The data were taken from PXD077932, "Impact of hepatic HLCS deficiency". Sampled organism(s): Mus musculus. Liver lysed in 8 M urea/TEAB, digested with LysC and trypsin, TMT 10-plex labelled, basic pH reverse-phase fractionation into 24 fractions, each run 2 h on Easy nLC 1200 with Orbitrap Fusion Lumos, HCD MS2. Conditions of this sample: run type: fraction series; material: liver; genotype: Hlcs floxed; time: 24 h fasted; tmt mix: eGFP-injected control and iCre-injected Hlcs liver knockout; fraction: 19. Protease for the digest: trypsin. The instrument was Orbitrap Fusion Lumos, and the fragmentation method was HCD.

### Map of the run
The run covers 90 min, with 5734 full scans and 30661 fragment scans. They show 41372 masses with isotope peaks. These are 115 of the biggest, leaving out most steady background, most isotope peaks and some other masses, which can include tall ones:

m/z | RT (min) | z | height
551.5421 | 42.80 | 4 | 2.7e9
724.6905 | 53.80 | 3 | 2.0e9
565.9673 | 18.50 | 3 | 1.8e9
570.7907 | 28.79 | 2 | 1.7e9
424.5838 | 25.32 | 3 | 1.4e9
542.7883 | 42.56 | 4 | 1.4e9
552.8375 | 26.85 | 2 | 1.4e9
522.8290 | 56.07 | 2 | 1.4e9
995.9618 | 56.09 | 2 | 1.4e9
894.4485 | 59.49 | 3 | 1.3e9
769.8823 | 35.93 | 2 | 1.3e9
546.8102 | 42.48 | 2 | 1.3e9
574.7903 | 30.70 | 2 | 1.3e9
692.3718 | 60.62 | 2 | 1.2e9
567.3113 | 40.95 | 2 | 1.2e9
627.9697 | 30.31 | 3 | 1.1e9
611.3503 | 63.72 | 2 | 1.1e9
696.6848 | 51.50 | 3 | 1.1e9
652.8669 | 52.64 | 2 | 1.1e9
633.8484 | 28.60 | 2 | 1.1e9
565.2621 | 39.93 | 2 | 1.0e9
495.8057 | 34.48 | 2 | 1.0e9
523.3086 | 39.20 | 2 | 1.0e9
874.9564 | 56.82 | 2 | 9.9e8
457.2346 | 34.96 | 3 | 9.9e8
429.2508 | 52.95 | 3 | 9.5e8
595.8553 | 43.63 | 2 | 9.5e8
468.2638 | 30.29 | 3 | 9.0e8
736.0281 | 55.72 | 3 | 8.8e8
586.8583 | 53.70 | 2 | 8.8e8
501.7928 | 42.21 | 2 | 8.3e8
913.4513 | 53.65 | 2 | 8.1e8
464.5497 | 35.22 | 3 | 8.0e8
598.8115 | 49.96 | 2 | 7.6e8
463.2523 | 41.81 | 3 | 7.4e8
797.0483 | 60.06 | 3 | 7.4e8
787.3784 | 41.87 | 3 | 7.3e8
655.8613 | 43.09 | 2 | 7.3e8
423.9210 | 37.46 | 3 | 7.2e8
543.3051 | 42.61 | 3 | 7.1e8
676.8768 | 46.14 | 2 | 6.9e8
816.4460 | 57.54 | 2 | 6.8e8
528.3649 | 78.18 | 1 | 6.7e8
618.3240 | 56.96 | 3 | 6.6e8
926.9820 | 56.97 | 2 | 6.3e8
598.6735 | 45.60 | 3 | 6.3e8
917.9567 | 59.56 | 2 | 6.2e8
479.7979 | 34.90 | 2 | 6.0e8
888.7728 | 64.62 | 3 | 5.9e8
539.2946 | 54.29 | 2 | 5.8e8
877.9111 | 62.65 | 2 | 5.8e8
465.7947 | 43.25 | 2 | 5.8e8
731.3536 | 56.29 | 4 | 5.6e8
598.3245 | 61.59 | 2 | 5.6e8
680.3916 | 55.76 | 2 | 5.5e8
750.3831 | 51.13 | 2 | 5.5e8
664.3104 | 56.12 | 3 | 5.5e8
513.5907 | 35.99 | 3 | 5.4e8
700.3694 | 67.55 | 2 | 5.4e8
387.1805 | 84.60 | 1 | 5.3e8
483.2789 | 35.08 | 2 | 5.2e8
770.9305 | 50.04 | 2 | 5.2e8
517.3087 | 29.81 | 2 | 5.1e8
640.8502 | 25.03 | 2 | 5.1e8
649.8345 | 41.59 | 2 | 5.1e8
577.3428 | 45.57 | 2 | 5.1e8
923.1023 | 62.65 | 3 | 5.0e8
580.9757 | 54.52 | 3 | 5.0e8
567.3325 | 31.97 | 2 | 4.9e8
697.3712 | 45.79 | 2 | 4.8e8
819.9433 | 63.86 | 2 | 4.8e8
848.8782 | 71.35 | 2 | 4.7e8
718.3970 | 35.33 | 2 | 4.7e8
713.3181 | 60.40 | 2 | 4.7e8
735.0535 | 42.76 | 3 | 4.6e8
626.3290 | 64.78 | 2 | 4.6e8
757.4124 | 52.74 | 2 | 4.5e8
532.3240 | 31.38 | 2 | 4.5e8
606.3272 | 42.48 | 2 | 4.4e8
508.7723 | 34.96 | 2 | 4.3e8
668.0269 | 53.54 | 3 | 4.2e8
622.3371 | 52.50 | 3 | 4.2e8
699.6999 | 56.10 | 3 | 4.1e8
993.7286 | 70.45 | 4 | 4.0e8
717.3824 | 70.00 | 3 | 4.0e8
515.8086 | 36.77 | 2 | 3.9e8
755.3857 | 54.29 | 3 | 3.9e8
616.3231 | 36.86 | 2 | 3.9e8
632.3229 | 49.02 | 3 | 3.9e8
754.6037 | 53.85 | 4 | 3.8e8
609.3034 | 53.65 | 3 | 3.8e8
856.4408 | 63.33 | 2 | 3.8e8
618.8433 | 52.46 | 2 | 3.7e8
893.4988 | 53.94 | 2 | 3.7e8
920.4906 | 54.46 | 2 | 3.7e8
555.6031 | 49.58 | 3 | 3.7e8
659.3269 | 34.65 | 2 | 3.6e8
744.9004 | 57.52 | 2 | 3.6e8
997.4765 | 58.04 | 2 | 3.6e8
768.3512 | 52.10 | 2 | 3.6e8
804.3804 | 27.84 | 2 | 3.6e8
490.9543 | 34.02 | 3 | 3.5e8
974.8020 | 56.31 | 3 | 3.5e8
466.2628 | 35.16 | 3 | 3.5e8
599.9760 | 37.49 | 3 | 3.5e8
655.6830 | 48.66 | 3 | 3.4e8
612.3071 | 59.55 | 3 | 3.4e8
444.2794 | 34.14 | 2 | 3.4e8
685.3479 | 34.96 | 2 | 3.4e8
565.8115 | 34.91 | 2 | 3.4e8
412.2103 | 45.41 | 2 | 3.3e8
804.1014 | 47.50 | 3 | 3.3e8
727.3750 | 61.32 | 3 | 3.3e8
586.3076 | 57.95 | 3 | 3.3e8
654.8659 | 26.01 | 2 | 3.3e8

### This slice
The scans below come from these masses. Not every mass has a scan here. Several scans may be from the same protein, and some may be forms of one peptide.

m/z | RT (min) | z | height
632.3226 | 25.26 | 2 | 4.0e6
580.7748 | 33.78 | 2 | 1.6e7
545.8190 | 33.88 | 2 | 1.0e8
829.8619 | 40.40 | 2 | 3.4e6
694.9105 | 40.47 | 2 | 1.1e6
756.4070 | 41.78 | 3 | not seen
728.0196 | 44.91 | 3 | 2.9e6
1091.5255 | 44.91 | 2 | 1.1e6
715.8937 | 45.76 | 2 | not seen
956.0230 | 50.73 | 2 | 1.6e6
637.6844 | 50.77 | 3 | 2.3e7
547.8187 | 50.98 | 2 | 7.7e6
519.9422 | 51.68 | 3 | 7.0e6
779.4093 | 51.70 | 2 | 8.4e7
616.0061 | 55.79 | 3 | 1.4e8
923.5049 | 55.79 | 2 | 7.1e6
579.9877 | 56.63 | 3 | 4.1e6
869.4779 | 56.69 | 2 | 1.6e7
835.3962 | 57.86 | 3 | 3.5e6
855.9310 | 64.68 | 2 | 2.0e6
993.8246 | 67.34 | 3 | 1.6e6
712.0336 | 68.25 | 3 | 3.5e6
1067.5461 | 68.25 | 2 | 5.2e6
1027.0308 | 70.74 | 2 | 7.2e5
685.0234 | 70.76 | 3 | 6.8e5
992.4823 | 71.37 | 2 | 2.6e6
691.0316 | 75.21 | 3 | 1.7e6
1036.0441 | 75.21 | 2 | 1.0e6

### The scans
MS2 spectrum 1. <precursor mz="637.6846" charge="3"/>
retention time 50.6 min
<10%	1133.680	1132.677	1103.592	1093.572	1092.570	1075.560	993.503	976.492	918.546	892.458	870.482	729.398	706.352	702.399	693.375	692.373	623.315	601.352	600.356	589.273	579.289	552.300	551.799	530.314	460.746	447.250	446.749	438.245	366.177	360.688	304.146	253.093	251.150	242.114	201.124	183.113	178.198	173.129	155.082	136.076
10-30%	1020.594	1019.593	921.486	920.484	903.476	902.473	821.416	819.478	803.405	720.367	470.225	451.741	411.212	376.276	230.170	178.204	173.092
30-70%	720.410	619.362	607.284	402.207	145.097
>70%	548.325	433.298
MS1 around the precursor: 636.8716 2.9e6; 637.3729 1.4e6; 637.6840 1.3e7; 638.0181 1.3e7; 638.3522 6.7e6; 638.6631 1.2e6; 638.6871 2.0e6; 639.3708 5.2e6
First choice: TAPGSLDHITVVTADGK(+229.16) - 99%
Protein: Ribosome-recycling factor, mitochondrial (Mrrf, Q9D6S7)
Assignments: {"y1": 376.276, "y2": 433.298, "y3": 548.325, "y4": 619.362, "y5": 720.410, "y6": 819.478, "y7": 918.546, "y8": 1019.593, "y9": 1132.677, "b2": 173.092, "b9": 892.458, "b10": 993.503, "b11": 1092.570, "y3-H2O": 530.314, "y4-H2O": 601.352, "y5-H2O": 702.399, "b2-H2O": 155.082, "a2": 145.097, "int SL-CO": 173.129, "int SL-H2O": 183.113, "int SL": 201.124, "int PGS": 242.114, "int HI": 251.150, "int DH": 253.093, "int LDH": 366.177, "int PGSLD": 470.225, "int PGSLDH": 607.284, "tag ion": 230.170, "y8+i": 1020.594, "b11+i": 1093.572, "y9+i": 1133.680}

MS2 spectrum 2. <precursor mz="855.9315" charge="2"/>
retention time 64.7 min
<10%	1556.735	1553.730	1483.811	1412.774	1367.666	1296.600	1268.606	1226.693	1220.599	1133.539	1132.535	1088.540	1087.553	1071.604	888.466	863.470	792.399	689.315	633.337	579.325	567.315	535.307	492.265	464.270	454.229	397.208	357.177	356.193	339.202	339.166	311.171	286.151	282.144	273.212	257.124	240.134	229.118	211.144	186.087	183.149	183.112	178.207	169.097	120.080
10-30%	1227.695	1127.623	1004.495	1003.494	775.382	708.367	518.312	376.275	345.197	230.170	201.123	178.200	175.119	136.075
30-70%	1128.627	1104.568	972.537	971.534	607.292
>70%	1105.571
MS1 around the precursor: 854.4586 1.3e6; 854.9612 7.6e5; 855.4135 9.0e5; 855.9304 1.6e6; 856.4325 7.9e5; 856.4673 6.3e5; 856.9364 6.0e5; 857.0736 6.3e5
First choice: (+229.16)-DFDPAIN(+0.98)EYLQR - 99%
Protein: Fructose-1,6-bisphosphatase 1 (Fbp1, Q9QXD6)
Assignments: {"y1": 175.119, "y4": 579.325, "y5": 708.367, "y9": 1104.568, "b1": 345.197, "b2": 492.265, "b3": 607.292, "b5": 775.382, "b6": 888.466, "b7": 1003.494, "b8": 1132.535, "y2-NH3": 286.151, "a2": 464.270, "int DPAI": 397.208, "int PAIN(+0.98)EY": 689.315, "Imm-F": 120.080, "Imm-Y": 136.075, "tag ion": 230.170, "b7+i": 1004.495}

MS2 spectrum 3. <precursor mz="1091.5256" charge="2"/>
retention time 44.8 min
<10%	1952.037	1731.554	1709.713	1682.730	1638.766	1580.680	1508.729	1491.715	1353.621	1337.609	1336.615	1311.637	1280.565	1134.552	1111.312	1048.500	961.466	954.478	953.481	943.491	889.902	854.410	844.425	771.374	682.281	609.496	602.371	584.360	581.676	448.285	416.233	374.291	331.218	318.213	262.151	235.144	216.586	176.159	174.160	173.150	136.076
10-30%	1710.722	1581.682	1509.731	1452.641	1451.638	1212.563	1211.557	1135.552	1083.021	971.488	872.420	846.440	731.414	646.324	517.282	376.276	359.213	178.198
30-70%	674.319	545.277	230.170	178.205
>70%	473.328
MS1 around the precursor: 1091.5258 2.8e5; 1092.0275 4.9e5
First choice: (+229.16)-EGEEPTVYSDDEEPK(+229.16) - 99%
Protein: Membrane-associated progesterone receptor component 1 (Pgrmc1, O55022)
Assignments: {"y1": 376.276, "y2": 473.328, "y3": 602.371, "y4": 731.414, "y5": 846.440, "y6": 961.466, "y7": 1048.500, "y8": 1211.557, "y11": 1508.729, "b1": 359.213, "b2": 416.233, "b3": 545.277, "b4": 674.319, "b5": 771.374, "b6": 872.420, "b7": 971.488, "b8": 1134.552, "b10": 1336.615, "b11": 1451.638, "b12": 1580.680, "b13": 1709.713, "y3-H2O": 584.360, "y11-NH3": 1491.715, "b6-H2O": 854.410, "b7-H2O": 953.481, "a1": 331.218, "a3": 517.282, "a4": 646.324, "a6": 844.425, "a7": 943.491, "prec-NH3^2": 1083.021, "Imm-Y": 136.076, "tag ion": 230.170, "b7-H2O+i": 954.478, "y8+i": 1212.563, "b10+i": 1337.609, "b11+i": 1452.641}

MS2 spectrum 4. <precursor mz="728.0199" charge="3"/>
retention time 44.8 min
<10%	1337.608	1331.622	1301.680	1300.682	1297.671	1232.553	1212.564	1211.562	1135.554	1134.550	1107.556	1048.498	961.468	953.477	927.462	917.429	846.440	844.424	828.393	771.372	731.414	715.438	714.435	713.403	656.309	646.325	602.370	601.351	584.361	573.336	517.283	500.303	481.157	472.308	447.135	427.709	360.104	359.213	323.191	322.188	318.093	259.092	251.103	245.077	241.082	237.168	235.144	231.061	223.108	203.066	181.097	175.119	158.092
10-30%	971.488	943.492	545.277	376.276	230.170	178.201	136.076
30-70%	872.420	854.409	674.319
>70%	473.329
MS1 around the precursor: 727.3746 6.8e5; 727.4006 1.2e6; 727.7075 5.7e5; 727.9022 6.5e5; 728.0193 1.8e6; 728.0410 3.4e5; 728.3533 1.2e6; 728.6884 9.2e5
Same neutral mass as scan 3, in a different charge state and at about the same time. The peaks in common include that scan's y1, y2, y3, y4, y5, y6, y7 and y8.
First choice: (+229.16)-EGEEPTVYSDDEEPK(+229.16) - 99%
Protein: Membrane-associated progesterone receptor component 1 (Pgrmc1, O55022)
Assignments: {"y1": 376.276, "y2": 473.329, "y2^2": 237.168, "y3": 602.370, "y4": 731.414, "y5": 846.440, "y6": 961.468, "y7": 1048.498, "y8": 1211.562, "b1": 359.213, "b3": 545.277, "b4": 674.319, "b5": 771.372, "b6": 872.420, "b7": 971.488, "b8": 1134.550, "y3-H2O": 584.361, "y4-H2O": 713.403, "b4-H2O": 656.309, "b6-H2O": 854.409, "b7-H2O": 953.477, "a3": 517.283, "a4": 646.325, "a6": 844.424, "a7": 943.492, "int SD": 203.066, "int YS-CO": 223.108, "int DD": 231.061, "int EE-H2O": 241.082, "int DE": 245.077, "int YS": 251.103, "int EE": 259.092, "int SDD": 318.093, "int DDE": 360.104, "int SDDE": 447.135, "int YSDD": 481.157, "Imm-Y": 136.076, "tag ion": 230.170, "y8+i": 1212.564}

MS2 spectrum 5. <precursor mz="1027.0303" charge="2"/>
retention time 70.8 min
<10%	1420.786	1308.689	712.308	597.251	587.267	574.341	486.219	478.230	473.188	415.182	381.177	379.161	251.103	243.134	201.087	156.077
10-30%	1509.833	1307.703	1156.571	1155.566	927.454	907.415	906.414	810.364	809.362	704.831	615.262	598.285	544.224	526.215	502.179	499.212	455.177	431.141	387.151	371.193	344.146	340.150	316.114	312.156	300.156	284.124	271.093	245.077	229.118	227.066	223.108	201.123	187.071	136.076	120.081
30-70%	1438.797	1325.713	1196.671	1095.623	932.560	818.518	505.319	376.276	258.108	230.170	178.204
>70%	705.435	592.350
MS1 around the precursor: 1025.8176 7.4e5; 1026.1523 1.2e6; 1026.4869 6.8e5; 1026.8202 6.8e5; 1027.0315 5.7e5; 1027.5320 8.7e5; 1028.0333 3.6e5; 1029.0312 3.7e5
First choice: EDIDAAIETYNLLSEK(+229.16) - 99%
Protein: Ribonucleoside-diphosphate reductase large subunit (Rrm1, P07742)
Assignments: {"y1": 376.276, "y2": 505.319, "y3": 592.350, "y4": 705.435, "y5": 818.518, "y6": 932.560, "y7": 1095.623, "y8": 1196.671, "y9": 1325.713, "y10": 1438.797, "y11": 1509.833, "b2": 245.077, "b4": 473.188, "b5": 544.224, "b6": 615.262, "y3-H2O": 574.341, "y9-H2O": 1307.703, "y9-NH3": 1308.689, "y10-H2O": 1420.786, "b2-H2O": 227.066, "b3-H2O": 340.150, "b4-H2O": 455.177, "b5-H2O": 526.215, "b6-H2O": 597.251, "a6": 587.267, "int DA": 187.071, "int LS": 201.123, "int DI": 229.118, "int IE": 243.134, "int DAA": 258.108, "int IDA": 300.156, "int DID": 344.146, "int IDAA": 371.193, "int TYN": 379.161, "int DIDA": 415.182, "Imm-Y": 136.076, "tag ion": 230.170}

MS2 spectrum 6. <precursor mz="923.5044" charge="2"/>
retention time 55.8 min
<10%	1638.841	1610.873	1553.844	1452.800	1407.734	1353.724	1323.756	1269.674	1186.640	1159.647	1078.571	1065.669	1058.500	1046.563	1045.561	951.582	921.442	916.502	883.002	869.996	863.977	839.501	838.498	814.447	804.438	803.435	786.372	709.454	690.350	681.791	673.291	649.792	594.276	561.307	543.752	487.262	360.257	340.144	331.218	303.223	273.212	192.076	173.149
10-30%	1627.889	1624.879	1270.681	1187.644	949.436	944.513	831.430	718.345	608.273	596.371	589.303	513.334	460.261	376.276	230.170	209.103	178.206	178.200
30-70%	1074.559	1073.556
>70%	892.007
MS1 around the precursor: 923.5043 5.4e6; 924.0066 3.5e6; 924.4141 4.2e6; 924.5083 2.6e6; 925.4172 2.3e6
First choice: (+229.16)-TEEELLEIM(+15.99)HK(+229.16) - 99%
Protein: Carboxylesterase 1F (Ces1f, Q91WU0)
Assignments: {"y1": 376.276, "y2": 513.334, "b1": 331.218, "b2": 460.261, "b3": 589.303, "b4": 718.345, "b5": 831.430, "b6": 944.513, "b7": 1073.556, "b8": 1186.640, "y3-CH4SO": 596.371, "y4-CH4SO": 709.454, "y5-CH4SO": 838.498, "y6-CH4SO": 951.582, "b9-CH4SO": 1269.674, "a1": 303.223, "a3": 561.307, "a4": 690.350, "a5": 803.435, "a7": 1045.561, "tag ion": 230.170, "b7+i": 1074.559}

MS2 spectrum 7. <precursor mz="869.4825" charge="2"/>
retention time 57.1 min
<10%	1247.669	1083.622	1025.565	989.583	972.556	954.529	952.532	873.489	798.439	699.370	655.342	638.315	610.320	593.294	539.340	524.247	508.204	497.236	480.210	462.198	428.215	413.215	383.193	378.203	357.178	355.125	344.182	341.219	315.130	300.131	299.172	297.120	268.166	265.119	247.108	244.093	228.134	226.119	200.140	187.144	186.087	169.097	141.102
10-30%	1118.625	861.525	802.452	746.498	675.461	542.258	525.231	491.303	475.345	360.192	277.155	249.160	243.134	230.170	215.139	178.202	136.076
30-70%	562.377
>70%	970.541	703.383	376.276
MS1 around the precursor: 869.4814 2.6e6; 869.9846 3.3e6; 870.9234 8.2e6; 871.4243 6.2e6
First choice: IENANLIPAVPDDK(+229.16) - 99%
Protein: Thrombospondin-1 (Thbs1, P35441)
Assignments: {"y1": 376.276, "y2": 491.303, "y4": 703.383, "y5": 802.452, "y6": 873.489, "y7": 970.541, "y8": 1083.622, "b2": 243.134, "b3": 357.178, "b4": 428.215, "b5": 542.258, "b6": 655.342, "b12": 1247.669, "y7-H2O": 952.532, "b5-H2O": 524.247, "b5-NH3": 525.231, "b6-NH3": 638.315, "a2": 215.139, "int PA-CO": 141.102, "int PA": 169.097, "int NA": 186.087, "int NL-CO": 200.140, "int NL": 228.134, "int EN": 244.093, "int PAV": 268.166, "int ENA-H2O": 297.120, "int ANL": 299.172, "int NAN": 300.131, "int ENA": 315.130, "int NLI": 341.219, "int AVPD": 383.193, "int NANL": 413.215, "tag ion": 230.170}

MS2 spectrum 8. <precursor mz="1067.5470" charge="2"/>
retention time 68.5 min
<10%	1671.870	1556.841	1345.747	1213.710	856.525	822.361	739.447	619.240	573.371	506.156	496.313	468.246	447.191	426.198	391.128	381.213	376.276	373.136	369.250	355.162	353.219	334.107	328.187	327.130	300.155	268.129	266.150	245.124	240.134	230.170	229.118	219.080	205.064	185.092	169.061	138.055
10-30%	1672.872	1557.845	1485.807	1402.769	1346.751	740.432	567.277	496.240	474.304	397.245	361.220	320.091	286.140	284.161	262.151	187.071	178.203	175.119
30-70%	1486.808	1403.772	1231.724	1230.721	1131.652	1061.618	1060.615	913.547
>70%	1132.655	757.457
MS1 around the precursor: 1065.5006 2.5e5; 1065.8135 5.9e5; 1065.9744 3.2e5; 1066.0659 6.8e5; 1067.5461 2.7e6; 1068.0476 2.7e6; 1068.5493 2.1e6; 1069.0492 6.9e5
First choice: EGVLDAM(+15.99)GDVAFGVPSVIVSR - 99%
Protein: Carboxylesterase 1F (Ces1f, Q91WU0)
Assignments: {"y1": 175.119, "y2": 262.151, "y3": 361.220, "y4": 474.304, "y5": 573.371, "y7": 757.457, "y8": 856.525, "y9": 913.547, "y10": 1060.615, "y11": 1131.652, "y12": 1230.721, "y13": 1345.747, "y14": 1402.769, "b2": 187.071, "b3": 286.140, "y2-NH3": 245.124, "y7-H2O": 739.447, "y7-NH3": 740.432, "y15-CH4SO": 1485.807, "y16-CH4SO": 1556.841, "y17-CH4SO": 1671.870, "b2-H2O": 169.061, "b3-H2O": 268.129, "b4-H2O": 381.213, "b5-H2O": 496.240, "b6-H2O": 567.277, "int PS": 185.092, "int M(+15.99)G": 205.064, "int AM(+15.99)": 219.080, "int LD": 229.118, "int VPS-H2O": 266.150, "int VPS": 284.161, "int LDA": 300.155, "int M(+15.99)GD": 320.091, "int VLD": 328.187, "int DAM(+15.99)": 334.107, "int DAM(+15.99)G": 391.128, "int PSVI": 397.245, "int LDAM(+15.99)": 447.191, "int PSVIV": 496.313, "y10+i": 1061.618, "y11+i": 1132.655, "y13+i": 1346.751}

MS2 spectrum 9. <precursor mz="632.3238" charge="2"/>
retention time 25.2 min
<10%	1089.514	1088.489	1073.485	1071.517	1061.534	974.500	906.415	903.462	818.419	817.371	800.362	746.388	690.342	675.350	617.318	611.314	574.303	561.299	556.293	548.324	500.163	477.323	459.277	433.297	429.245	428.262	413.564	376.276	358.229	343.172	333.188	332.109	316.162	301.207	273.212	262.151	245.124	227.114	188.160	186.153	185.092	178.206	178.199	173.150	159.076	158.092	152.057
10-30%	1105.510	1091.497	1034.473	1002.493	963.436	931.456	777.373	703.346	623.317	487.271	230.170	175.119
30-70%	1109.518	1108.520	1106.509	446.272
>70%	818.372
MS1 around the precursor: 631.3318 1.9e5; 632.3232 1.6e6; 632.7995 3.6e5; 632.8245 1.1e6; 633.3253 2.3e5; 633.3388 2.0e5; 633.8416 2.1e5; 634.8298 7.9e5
First choice: (+229.16)-AGESEDLASR - 99%
Protein: Golgin subfamily A member 2 (Golga2, Q921M4)
Assignments: {"y1": 175.119, "y2": 262.151, "y3": 333.188, "y4": 446.272, "y5": 561.299, "y6": 690.342, "y7": 777.373, "y8": 906.415, "y9": 963.436, "b1": 301.207, "b2": 358.229, "b3": 487.271, "b4": 574.303, "b5": 703.346, "b6": 818.372, "b7": 931.456, "b8": 1002.493, "y1-NH3": 158.092, "y2-NH3": 245.124, "y3-NH3": 316.162, "y4-H2O": 428.262, "y4-NH3": 429.245, "b4-H2O": 556.293, "b6-H2O": 800.362, "b9-H2O": 1071.517, "a1": 273.212, "a3": 459.277, "a5": 675.350, "a7": 903.462, "a8": 974.500, "prec-H2O^2": 623.317, "int AS": 159.076, "int SED": 332.109, "tag ion": 230.170}

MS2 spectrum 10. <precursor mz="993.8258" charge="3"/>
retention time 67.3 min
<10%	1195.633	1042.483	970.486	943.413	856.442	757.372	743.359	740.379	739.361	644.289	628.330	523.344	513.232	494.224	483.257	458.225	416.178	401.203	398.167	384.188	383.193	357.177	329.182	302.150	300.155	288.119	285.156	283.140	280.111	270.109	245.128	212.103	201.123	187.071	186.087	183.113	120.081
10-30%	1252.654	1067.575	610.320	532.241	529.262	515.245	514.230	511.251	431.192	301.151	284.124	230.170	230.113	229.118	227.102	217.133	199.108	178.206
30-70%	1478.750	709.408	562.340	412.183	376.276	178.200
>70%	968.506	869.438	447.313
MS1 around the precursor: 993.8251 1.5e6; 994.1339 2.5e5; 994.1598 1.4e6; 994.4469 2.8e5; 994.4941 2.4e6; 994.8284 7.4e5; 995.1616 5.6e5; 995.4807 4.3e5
First choice: IDATQVEVNPFGETPEGQVVC(+57.02)FDAK(+229.16) - 99%
Protein: Succinate--CoA ligase [GDP-forming] subunit beta, mitochondrial (Suclg2, Q9Z2I8)
Assignments: {"y1": 376.276, "y2": 447.313, "y3": 562.340, "y4": 709.408, "y5": 869.438, "y6": 968.506, "y7": 1067.575, "y8": 1195.633, "y9": 1252.654, "y11": 1478.750, "b2": 229.118, "b3": 300.155, "b4": 401.203, "b5": 529.262, "b6": 628.330, "b7": 757.372, "b8": 856.442, "b9": 970.486, "b4-H2O": 383.193, "b5-H2O": 511.251, "b6-H2O": 610.320, "b7-H2O": 739.361, "a2": 201.123, "int GQ": 186.087, "int DA": 187.071, "int TP": 199.108, "int NP": 212.103, "int PF-CO": 217.133, "int PE": 227.102, "int TQ": 230.113, "int PF": 245.128, "int DAT-H2O": 270.109, "int ATQ-H2O": 283.140, "int PEG": 284.124, "int GQV": 285.156, "int DAT": 288.119, "int ATQ": 301.151, "int PFG": 302.150, "int TQV": 329.182, "int QVE": 357.177, "int PEGQ": 412.183, "int DATQ": 416.178, "int PFGE": 431.192, "int TQVE": 458.225, "int PFGET": 532.241, "Imm-F": 120.081, "tag ion": 230.170}

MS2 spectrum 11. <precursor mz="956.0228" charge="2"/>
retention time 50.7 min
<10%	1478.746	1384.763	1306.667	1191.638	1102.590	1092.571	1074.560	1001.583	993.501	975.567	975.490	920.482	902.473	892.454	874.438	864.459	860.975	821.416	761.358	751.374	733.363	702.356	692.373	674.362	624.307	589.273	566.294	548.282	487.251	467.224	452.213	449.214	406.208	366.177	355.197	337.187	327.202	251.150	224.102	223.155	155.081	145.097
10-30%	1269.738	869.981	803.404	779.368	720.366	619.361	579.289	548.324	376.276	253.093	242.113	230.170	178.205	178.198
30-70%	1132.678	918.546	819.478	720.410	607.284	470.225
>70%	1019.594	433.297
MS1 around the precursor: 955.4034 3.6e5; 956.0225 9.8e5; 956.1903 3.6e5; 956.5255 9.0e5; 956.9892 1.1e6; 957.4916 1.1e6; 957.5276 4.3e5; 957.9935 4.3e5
The same neutral mass as scan 1, in a different charge state and at about the same time. Shared peaks include scan 1's y2, y3, y4, y5, y6, y7, y8 and y9.
First choice: TAPGSLDHITVVTADGK(+229.16) - 99%
Protein: Ribosome-recycling factor, mitochondrial (Mrrf, Q9D6S7)
Assignments: {"y1": 376.276, "y2": 433.297, "y3": 548.324, "y4": 619.361, "y5": 720.410, "y6": 819.478, "y7": 918.546, "y8": 1019.594, "y9": 1132.678, "y10": 1269.738, "y11": 1384.763, "y15^2": 869.981, "b8": 779.368, "b9": 892.454, "b10": 993.501, "b11": 1092.571, "b12": 1191.638, "b15": 1478.746, "y8-H2O": 1001.583, "y15-H2O^2": 860.975, "b2-H2O": 155.081, "b8-H2O": 761.358, "b9-H2O": 874.438, "b10-H2O": 975.490, "b11-H2O": 1074.560, "a2": 145.097, "a8": 751.374, "a9": 864.459, "int HI-CO": 223.155, "int PGS-H2O": 224.102, "int PGS": 242.113, "int HI": 251.150, "int DH": 253.093, "int PGSL": 355.197, "int LDH": 366.177, "int DHIT": 467.224, "int PGSLD": 470.225, "int PGSLDH": 607.284, "tag ion": 230.170}

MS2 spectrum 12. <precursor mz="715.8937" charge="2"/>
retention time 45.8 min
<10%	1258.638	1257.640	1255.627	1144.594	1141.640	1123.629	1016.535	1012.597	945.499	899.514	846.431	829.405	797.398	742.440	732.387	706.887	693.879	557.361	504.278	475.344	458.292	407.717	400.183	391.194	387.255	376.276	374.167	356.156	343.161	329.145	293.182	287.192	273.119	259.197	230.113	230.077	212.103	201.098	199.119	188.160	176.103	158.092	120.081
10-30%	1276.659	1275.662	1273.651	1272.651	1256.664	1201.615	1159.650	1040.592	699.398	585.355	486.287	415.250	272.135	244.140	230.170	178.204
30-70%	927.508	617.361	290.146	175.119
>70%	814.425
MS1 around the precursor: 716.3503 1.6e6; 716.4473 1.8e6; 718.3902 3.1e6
First choice: (+229.16)-GQAVNDLITN(+0.98)R - 99%
Protein: Carboxylesterase 1F (Ces1f, Q91WU0)
Assignments: {"y1": 175.119, "y2": 290.146, "y3": 391.194, "y4": 504.278, "y5": 617.361, "y6": 732.387, "y7": 846.431, "y8": 945.499, "y9": 1016.535, "y10": 1144.594, "b1": 287.192, "b2": 415.250, "b3": 486.287, "b4": 585.355, "b5": 699.398, "b6": 814.425, "b7": 927.508, "b8": 1040.592, "b9": 1141.640, "b10": 1256.664, "y1-NH3": 158.092, "y2-H2O": 272.135, "y2-NH3": 273.119, "y3-NH3": 374.167, "y7-NH3": 829.405, "b6-NH3": 797.398, "b9-H2O": 1123.629, "a1": 259.197, "a2": 387.255, "a3": 458.292, "a4": 557.361, "a7": 899.514, "a8": 1012.597, "prec-H2O^2": 706.887, "int ND": 230.077, "int VND": 329.145, "int NDL": 343.161, "int AVND": 400.183, "tag ion": 230.170}

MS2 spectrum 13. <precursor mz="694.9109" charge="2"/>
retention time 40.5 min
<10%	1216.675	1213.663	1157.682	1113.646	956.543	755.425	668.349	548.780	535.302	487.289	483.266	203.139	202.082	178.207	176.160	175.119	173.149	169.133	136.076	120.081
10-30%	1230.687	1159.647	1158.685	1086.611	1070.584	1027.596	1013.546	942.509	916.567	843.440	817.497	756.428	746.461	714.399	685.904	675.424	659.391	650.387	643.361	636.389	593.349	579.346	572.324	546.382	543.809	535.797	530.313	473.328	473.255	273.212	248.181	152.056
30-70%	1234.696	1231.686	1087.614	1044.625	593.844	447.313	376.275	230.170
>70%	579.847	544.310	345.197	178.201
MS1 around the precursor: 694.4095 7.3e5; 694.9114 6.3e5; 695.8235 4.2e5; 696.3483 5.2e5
First choice: (+229.16)-N(+0.98)QVAAEVAK(+229.16) - 99%
Protein: Methionine--tRNA ligase, cytoplasmic (Mars1, Q68FL6)
Assignments: {"y1": 376.275, "y2": 447.313, "y3": 546.382, "y4": 675.424, "y5": 746.461, "y6": 817.497, "y7": 916.567, "y8": 1044.625, "b1": 345.197, "b2": 473.255, "b3": 572.324, "b4": 643.361, "b5": 714.399, "b6": 843.440, "b7": 942.509, "b8": 1013.546, "y8-NH3": 1027.596, "prec-H2O^2": 685.904, "tag ion": 230.170}

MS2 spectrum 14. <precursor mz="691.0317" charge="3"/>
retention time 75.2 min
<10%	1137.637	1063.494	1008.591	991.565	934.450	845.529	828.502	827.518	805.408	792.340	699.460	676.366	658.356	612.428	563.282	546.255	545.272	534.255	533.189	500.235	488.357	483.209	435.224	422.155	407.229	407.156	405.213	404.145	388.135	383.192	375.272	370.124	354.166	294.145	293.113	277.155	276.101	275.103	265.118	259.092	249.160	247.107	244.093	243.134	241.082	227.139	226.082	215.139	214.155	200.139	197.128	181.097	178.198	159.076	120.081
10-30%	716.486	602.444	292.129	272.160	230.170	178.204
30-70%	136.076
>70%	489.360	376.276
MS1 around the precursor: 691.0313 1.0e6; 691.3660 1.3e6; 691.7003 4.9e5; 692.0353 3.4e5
First choice: SAIYQLEEEYENLLK(+229.16) - 99%
Protein: Desmoplakin (Dsp, E9Q557)
Assignments: {"y1": 376.276, "y2": 489.360, "y3": 602.444, "y4": 716.486, "y5": 845.529, "y6": 1008.591, "y7": 1137.637, "b2": 159.076, "b3": 272.160, "b4": 435.224, "b5": 563.282, "b6": 676.366, "b7": 805.408, "b8": 934.450, "b9": 1063.494, "y4-NH3": 699.460, "y5-H2O": 827.518, "y5-NH3": 828.502, "y6-NH3": 991.565, "b5-H2O": 545.272, "b5-NH3": 546.255, "b6-H2O": 658.356, "a4": 407.229, "int LE-CO": 215.139, "int EN-H2O": 226.082, "int EE-H2O": 241.082, "int LE": 243.134, "int EN": 244.093, "int IY-CO": 249.160, "int EE": 259.092, "int EY-CO": 265.118, "int EY-H2O": 275.103, "int IY": 277.155, "int YQ": 292.129, "int EY": 293.113, "int EEE-H2O": 370.124, "int EEE": 388.135, "int EEY-H2O": 404.145, "int IYQ": 405.213, "int YEN": 407.156, "int EEY": 422.155, "int QLEE": 500.235, "int YQLE": 534.255, "Imm-Y": 136.076, "tag ion": 230.170}

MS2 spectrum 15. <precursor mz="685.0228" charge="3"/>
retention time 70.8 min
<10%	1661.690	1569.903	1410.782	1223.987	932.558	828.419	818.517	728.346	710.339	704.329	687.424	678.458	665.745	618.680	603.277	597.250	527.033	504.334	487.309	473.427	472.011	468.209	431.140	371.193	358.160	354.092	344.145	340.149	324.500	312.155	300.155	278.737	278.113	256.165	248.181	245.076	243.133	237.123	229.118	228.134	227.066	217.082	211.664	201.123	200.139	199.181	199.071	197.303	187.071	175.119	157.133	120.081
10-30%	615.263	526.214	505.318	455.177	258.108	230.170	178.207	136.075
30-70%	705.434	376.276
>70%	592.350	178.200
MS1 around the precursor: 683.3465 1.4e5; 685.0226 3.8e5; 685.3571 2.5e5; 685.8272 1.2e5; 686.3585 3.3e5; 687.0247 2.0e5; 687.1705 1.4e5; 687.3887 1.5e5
Same neutral mass as scan 5, at another charge and at about the same time. The peaks in common include that scan's b2, b6, y1, y2, y3, y4, y5 and y6.
First choice: EDIDAAIETYNLLSEK(+229.16) - 99%
Protein: Ribonucleoside-diphosphate reductase large subunit (Rrm1, P07742)
Assignments: {"y1": 376.276, "y2": 505.318, "y3": 592.350, "y4": 705.434, "y5": 818.517, "y6": 932.558, "b2": 245.076, "b3": 358.160, "b6": 615.263, "b7": 728.346, "y2-H2O": 487.309, "y4-H2O": 687.424, "b2-H2O": 227.066, "b3-H2O": 340.149, "b4-H2O": 455.177, "b5-H2O": 526.214, "b6-H2O": 597.250, "b7-H2O": 710.339, "a2": 217.082, "int DA": 187.071, "int NL-CO": 200.139, "int LS": 201.123, "int NL": 228.134, "int DI": 229.118, "int IE": 243.133, "int AAI": 256.165, "int DAA": 258.108, "int YN": 278.113, "int IDA": 300.155, "int DID": 344.145, "int IDAA": 371.193, "Imm-Y": 136.075, "tag ion": 230.170}

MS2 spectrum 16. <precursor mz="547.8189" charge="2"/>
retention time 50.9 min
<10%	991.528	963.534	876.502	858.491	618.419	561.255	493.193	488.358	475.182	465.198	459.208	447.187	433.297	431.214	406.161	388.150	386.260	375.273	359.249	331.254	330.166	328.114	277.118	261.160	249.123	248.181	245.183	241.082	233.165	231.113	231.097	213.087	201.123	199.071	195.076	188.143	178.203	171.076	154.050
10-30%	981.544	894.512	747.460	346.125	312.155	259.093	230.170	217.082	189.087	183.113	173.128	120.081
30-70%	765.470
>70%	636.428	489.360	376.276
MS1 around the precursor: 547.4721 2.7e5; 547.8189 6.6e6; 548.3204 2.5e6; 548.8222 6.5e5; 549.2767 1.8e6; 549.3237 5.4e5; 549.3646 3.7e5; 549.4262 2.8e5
First choice: ISEEFLK(+229.16) - 99%
Protein: Cationic amino acid transporter 2 (Slc7a2, P18581)
Assignments: {"y1": 376.276, "y2": 489.360, "y3": 636.428, "y4": 765.470, "y5": 894.512, "y6": 981.544, "b2": 201.123, "b3": 330.166, "b4": 459.208, "y1-NH3": 359.249, "y3-H2O": 618.419, "y4-H2O": 747.460, "y5-H2O": 876.502, "y6-H2O": 963.534, "b2-H2O": 183.113, "b3-H2O": 312.155, "a2": 173.128, "a4": 431.214, "int SE-CO": 189.087, "int SE-H2O": 199.071, "int SE": 217.082, "int EE-CO": 231.097, "int FL-CO": 233.165, "int EE-H2O": 241.082, "int EF-CO": 249.123, "int EE": 259.093, "int FL": 261.160, "int EF": 277.118, "int SEE-H2O": 328.114, "int SEE": 346.125, "int EEF-H2O": 388.150, "int EEF": 406.161, "int SEEF": 493.193, "Imm-F": 120.081, "tag ion": 230.170}

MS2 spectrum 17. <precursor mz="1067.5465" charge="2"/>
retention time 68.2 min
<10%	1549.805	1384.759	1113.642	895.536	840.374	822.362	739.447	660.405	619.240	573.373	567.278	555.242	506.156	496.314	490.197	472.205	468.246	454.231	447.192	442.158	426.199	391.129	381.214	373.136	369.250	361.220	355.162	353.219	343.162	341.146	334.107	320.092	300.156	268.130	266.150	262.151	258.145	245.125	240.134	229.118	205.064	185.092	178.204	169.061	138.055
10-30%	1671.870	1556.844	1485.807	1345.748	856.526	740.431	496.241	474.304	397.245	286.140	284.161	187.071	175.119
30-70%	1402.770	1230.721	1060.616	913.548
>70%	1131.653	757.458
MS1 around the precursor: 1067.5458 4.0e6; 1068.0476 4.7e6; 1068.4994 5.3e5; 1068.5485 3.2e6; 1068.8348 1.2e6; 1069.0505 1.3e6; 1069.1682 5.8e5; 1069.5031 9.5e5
Same precursor as scan 8 and at about the same time. The peaks in common include that scan's y7, y8, y9, y10, y11, y12, y13 and y14.
First choice: EGVLDAM(+15.99)GDVAFGVPSVIVSR - 99%
Protein: Carboxylesterase 1F (Ces1f, Q91WU0)
Assignments: {"y1": 175.119, "y2": 262.151, "y3": 361.220, "y4": 474.304, "y5": 573.373, "y6": 660.405, "y7": 757.458, "y8": 856.526, "y9": 913.548, "y10": 1060.616, "y11": 1131.653, "y12": 1230.721, "y13": 1345.748, "y14": 1402.770, "y15": 1549.805, "b2": 187.071, "b3": 286.140, "y2-NH3": 245.125, "y7-H2O": 739.447, "y7-NH3": 740.431, "y9-H2O": 895.536, "y11-H2O": 1113.642, "y14-H2O": 1384.759, "y15-CH4SO": 1485.807, "y16-CH4SO": 1556.844, "y17-CH4SO": 1671.870, "b2-H2O": 169.061, "b3-H2O": 268.130, "b4-H2O": 381.214, "b5-H2O": 496.241, "b6-H2O": 567.278, "b9-CH4SO": 840.374, "a3": 258.145, "int PS": 185.092, "int M(+15.99)G": 205.064, "int LD": 229.118, "int VPS-H2O": 266.150, "int VPS": 284.161, "int LDA": 300.156, "int M(+15.99)GD": 320.092, "int DAM(+15.99)": 334.107, "int GDVA": 343.162, "int DAM(+15.99)G": 391.129, "int PSVI": 397.245, "int LDAM(+15.99)": 447.192, "int PSVIV": 496.314}

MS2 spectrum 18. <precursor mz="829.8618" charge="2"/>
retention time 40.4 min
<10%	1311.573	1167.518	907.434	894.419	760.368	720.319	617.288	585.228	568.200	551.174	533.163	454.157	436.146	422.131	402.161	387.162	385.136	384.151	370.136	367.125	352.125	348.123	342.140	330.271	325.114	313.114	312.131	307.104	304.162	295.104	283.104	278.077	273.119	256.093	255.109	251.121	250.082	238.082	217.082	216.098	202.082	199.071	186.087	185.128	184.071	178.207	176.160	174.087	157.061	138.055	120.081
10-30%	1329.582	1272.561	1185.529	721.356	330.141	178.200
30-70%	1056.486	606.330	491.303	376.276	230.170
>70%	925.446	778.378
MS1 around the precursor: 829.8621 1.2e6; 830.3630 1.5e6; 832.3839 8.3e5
First choice: NSQGSEMFGDDDK(+229.16) - 99%
Protein: Desmoplakin (Dsp, E9Q557)
Assignments: {"y1": 376.276, "y2": 491.303, "y3": 606.330, "y4": 721.356, "y5": 778.378, "y6": 925.446, "y7": 1056.486, "y8": 1185.529, "y9": 1272.561, "y10": 1329.582, "b2": 202.082, "b3": 330.141, "b4": 387.162, "y5-H2O": 760.368, "y6-H2O": 907.434, "y8-H2O": 1167.518, "y10-H2O": 1311.573, "y11-H2O^2": 720.319, "b2-H2O": 184.071, "b3-H2O": 312.131, "b3-NH3": 313.114, "b4-NH3": 370.136, "b6-H2O": 585.228, "a2": 174.087, "int QG": 186.087, "int SE-H2O": 199.071, "int SQ": 216.098, "int SE": 217.082, "int SQG-H2O": 255.109, "int SQG": 273.119, "int SEM": 348.123, "int QGSE": 402.161, "Imm-F": 120.081, "tag ion": 230.170}

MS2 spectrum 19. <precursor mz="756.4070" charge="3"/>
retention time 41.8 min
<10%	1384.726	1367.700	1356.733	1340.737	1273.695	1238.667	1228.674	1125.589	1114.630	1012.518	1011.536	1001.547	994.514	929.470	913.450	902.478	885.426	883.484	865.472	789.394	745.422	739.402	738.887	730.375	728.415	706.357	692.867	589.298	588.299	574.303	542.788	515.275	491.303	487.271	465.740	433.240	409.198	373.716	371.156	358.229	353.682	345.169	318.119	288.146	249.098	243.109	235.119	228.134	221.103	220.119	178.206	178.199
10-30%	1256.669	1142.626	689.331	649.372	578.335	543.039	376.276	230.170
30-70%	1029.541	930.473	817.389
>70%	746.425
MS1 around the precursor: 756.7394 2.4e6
First choice: (+229.16)-QESDQLVLNQHPASDK(+229.16) - 99%
Protein: Desmoplakin (Dsp, E9Q557)
Assignments: {"y1": 376.276, "y2": 491.303, "y3": 578.335, "y4": 649.372, "y5": 746.425, "y5^2": 373.716, "y6": 883.484, "y7": 1011.536, "y8": 1125.589, "y9": 1238.667, "b1": 358.229, "b2": 487.271, "b3": 574.303, "b4": 689.331, "b5": 817.389, "b6": 930.473, "b7": 1029.541, "b8": 1142.626, "b9": 1256.669, "b10": 1384.726, "y5-H2O": 728.415, "y6-H2O": 865.472, "y6-H2O^2": 433.240, "y7-NH3": 994.514, "b6-NH3": 913.450, "b7-NH3": 1012.518, "b10-NH3": 1367.700, "a5": 789.394, "a6": 902.478, "a7": 1001.547, "a8": 1114.630, "a9": 1228.674, "a10": 1356.733, "int LN": 228.134, "int HP": 235.119, "int NQ": 243.109, "int PASD": 371.156, "tag ion": 230.170}

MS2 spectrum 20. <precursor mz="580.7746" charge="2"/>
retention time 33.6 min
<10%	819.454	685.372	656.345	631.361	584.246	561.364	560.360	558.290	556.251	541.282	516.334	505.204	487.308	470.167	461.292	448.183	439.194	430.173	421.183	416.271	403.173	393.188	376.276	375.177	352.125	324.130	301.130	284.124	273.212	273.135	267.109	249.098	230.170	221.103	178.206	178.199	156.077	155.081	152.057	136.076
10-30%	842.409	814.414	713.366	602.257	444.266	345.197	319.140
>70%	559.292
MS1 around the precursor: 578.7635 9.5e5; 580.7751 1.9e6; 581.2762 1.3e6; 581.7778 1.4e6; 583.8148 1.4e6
First choice: (+229.16)-DVDPGEHY - 99%
Protein: Arginase-1 (Arg1, Q61176)
Assignments: {"y2": 319.140, "y3": 448.183, "y4": 505.204, "y5": 602.257, "b1": 345.197, "b2": 444.266, "b3": 559.292, "b4": 656.345, "b5": 713.366, "b6": 842.409, "y2-H2O": 301.130, "y3-H2O": 430.173, "y5-H2O": 584.246, "b3-H2O": 541.282, "a2": 416.271, "a5": 685.372, "a6": 814.414, "int PG": 155.081, "int EH-H2O": 249.098, "int EH": 267.109, "int PGE": 284.124, "int GEH": 324.130, "int PGEH": 421.183, "Imm-Y": 136.076, "tag ion": 230.170}

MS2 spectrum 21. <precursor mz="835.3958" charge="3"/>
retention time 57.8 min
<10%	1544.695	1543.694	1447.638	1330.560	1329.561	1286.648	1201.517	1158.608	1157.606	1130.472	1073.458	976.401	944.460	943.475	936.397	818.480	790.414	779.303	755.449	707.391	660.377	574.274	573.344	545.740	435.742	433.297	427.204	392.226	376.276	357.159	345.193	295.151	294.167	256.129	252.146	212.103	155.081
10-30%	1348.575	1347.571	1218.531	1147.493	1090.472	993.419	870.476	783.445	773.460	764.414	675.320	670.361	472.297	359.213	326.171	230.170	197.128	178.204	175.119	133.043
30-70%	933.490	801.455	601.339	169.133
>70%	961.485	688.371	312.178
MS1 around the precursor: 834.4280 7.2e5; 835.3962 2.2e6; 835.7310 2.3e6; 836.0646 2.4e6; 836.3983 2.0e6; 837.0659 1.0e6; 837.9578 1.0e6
First choice: (+229.16)-ELESLC(+57.02)PVEAGPGTC(+57.02)TFDHR - 99%
Protein: 2',5'-phosphodiesterase 12 (Pde12, Q3TIU4)
Assignments: {"y1": 175.119, "y2": 312.178, "y3": 427.204, "y4": 574.274, "y5": 675.320, "y7": 936.397, "y8": 993.419, "y9": 1090.472, "y9^2": 545.740, "y10": 1147.493, "y11": 1218.531, "y12": 1347.571, "y14": 1543.694, "b1": 359.213, "b2": 472.297, "b3": 601.339, "b4": 688.371, "b5": 801.455, "b6": 961.485, "b8": 1157.606, "b9": 1286.648, "y2-H2O": 294.167, "y2-NH3": 295.151, "y8-NH3": 976.401, "y10-NH3": 1130.472, "y12-H2O": 1329.561, "b4-H2O": 670.361, "b5-H2O": 783.445, "b6-H2O": 943.475, "a3": 573.344, "a4": 660.377, "a5": 773.460, "a6": 933.490, "int GP": 155.081, "int PV-CO": 169.133, "int PV": 197.128, "int GPG": 212.103, "int PGT": 256.129, "int PVE": 326.171, "int C(+57.02)PV": 357.159, "Imm-C(cam)": 133.043, "tag ion": 230.170, "b8+i": 1158.608, "y12-H2O+i": 1330.560, "y12+i": 1348.575, "y14+i": 1544.695}

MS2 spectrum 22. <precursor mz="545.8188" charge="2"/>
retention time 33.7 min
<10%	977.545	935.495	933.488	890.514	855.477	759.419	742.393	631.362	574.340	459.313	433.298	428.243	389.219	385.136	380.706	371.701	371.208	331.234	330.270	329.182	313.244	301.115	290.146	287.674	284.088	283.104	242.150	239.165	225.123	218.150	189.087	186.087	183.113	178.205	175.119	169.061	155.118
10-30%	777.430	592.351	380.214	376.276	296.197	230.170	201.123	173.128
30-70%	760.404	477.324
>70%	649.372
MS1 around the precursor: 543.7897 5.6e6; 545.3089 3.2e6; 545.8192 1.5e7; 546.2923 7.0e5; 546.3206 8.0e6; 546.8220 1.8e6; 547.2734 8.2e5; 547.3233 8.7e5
First choice: LSLQGDTK(+229.16) - 99%
Protein: Carboxylesterase 1F (Ces1f, Q91WU0)
Assignments: {"y1": 376.276, "y2": 477.324, "y3": 592.351, "y4": 649.372, "y5": 777.430, "y5^2": 389.219, "y6": 890.514, "y7": 977.545, "b2": 201.123, "y2-H2O": 459.313, "y3-H2O": 574.340, "y4-H2O": 631.362, "y5-H2O": 759.419, "y5-NH3": 760.404, "y5-H2O^2": 380.214, "y5-NH3^2": 380.706, "b2-H2O": 183.113, "b3-H2O": 296.197, "a2": 173.128, "int QG": 186.087, "int LQ": 242.150, "int QGD": 301.115, "int SLQ": 329.182, "tag ion": 230.170}

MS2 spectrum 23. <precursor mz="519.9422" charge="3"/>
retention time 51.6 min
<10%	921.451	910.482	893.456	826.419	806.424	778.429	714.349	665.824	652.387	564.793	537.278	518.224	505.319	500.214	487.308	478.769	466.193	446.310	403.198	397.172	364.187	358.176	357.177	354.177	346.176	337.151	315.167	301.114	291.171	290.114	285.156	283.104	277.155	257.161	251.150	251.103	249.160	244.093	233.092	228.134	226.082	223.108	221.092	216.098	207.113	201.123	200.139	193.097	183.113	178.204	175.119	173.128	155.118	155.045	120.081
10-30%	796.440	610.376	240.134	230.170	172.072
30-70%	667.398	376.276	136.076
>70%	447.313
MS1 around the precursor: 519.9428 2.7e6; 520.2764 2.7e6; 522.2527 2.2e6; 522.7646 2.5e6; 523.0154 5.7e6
First choice: GNIYSLNEGYAK(+229.16) - 99%
Protein: Fructose-1,6-bisphosphatase 1 (Fbp1, Q9QXD6)
Assignments: {"y1": 376.276, "y2": 447.313, "y3": 610.376, "y4": 667.398, "y5": 796.440, "y6": 910.482, "b2": 172.072, "b3": 285.156, "y5-H2O": 778.429, "y6-NH3": 893.456, "b2-NH3": 155.045, "b5-NH3": 518.224, "a3": 257.161, "int SL-CO": 173.128, "int SL-H2O": 183.113, "int GY-CO": 193.097, "int NI-CO": 200.139, "int SL": 201.123, "int NE-CO": 216.098, "int GY": 221.092, "int YS-CO": 223.108, "int NE-H2O": 226.082, "int NI": 228.134, "int YS-H2O": 233.092, "int NE": 244.093, "int IY-CO": 249.160, "int YS": 251.103, "int IY": 277.155, "int NEG-H2O": 283.104, "int NEG": 301.114, "int SLN": 315.167, "int IYS-H2O": 346.176, "int LNE": 357.177, "int IYS": 364.187, "Imm-Y": 136.076, "tag ion": 230.170}

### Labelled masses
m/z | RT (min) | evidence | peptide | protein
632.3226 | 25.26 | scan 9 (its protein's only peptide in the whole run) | (+229.16)-AGESEDLASR | Golga2 (rests on one peptide)
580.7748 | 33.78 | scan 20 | (+229.16)-DVDPGEHY | Arg1
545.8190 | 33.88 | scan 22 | LSLQGDTK(+229.16) | Ces1f
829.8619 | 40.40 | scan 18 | NSQGSEMFGDDDK(+229.16) | Dsp
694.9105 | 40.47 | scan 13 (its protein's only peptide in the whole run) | (+229.16)-N(+0.98)QVAAEVAK(+229.16) | Mars1 (rests on one peptide)
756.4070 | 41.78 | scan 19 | (+229.16)-QESDQLVLNQHPASDK(+229.16) | Dsp
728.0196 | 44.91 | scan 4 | (+229.16)-EGEEPTVYSDDEEPK(+229.16) | Pgrmc1
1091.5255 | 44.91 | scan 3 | (+229.16)-EGEEPTVYSDDEEPK(+229.16) | Pgrmc1
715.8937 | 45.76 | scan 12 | (+229.16)-GQAVNDLITN(+0.98)R | Ces1f
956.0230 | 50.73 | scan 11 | TAPGSLDHITVVTADGK(+229.16) | Mrrf
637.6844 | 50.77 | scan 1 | TAPGSLDHITVVTADGK(+229.16) | Mrrf
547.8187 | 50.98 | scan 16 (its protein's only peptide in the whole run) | ISEEFLK(+229.16) | Slc7a2 (rests on one peptide)
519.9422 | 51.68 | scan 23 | GNIYSLNEGYAK(+229.16) | Fbp1
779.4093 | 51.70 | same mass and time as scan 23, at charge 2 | GNIYSLNEGYAK(+229.16) | Fbp1
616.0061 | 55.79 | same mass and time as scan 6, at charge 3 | (+229.16)-TEEELLEIM(+15.99)HK(+229.16) | Ces1f
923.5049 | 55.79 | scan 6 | (+229.16)-TEEELLEIM(+15.99)HK(+229.16) | Ces1f
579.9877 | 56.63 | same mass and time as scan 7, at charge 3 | IENANLIPAVPDDK(+229.16) | Thbs1
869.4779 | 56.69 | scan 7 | IENANLIPAVPDDK(+229.16) | Thbs1
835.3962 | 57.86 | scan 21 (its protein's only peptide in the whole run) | (+229.16)-ELESLC(+57.02)PVEAGPGTC(+57.02)TFDHR | Pde12 (rests on one peptide)
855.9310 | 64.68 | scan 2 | (+229.16)-DFDPAIN(+0.98)EYLQR | Fbp1
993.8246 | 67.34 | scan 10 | IDATQVEVNPFGETPEGQVVC(+57.02)FDAK(+229.16) | Suclg2
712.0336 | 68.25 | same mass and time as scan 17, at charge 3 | EGVLDAM(+15.99)GDVAFGVPSVIVSR | Ces1f
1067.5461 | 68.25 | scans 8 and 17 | EGVLDAM(+15.99)GDVAFGVPSVIVSR | Ces1f
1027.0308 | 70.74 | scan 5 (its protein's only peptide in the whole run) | EDIDAAIETYNLLSEK(+229.16) | Rrm1 (rests on one peptide)
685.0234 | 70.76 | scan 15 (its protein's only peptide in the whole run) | EDIDAAIETYNLLSEK(+229.16) | Rrm1 (rests on one peptide)
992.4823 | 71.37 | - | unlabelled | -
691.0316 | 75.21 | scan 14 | SAIYQLEEEYENLLK(+229.16) | Dsp
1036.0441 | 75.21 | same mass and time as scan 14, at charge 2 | SAIYQLEEEYENLLK(+229.16) | Dsp

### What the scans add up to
- Scans 2 and 23: 2 peptides of Fructose-1,6-bisphosphatase 1 (Fbp1, Q9QXD6). These scans cover residues 207-230 of its 338 residues.
- Scans 6, 8, 12, 17 and 22: 4 peptides of Carboxylesterase 1F (Ces1f, Q91WU0). These scans cover residues 94-104, 289-299, 305-312 and 413-433 of its 561 residues.
- Scans 14, 18 and 19: 3 peptides of Desmoplakin (Dsp, E9Q557). These scans cover residues 258-272, 343-358 and 605-617 of its 2883 residues.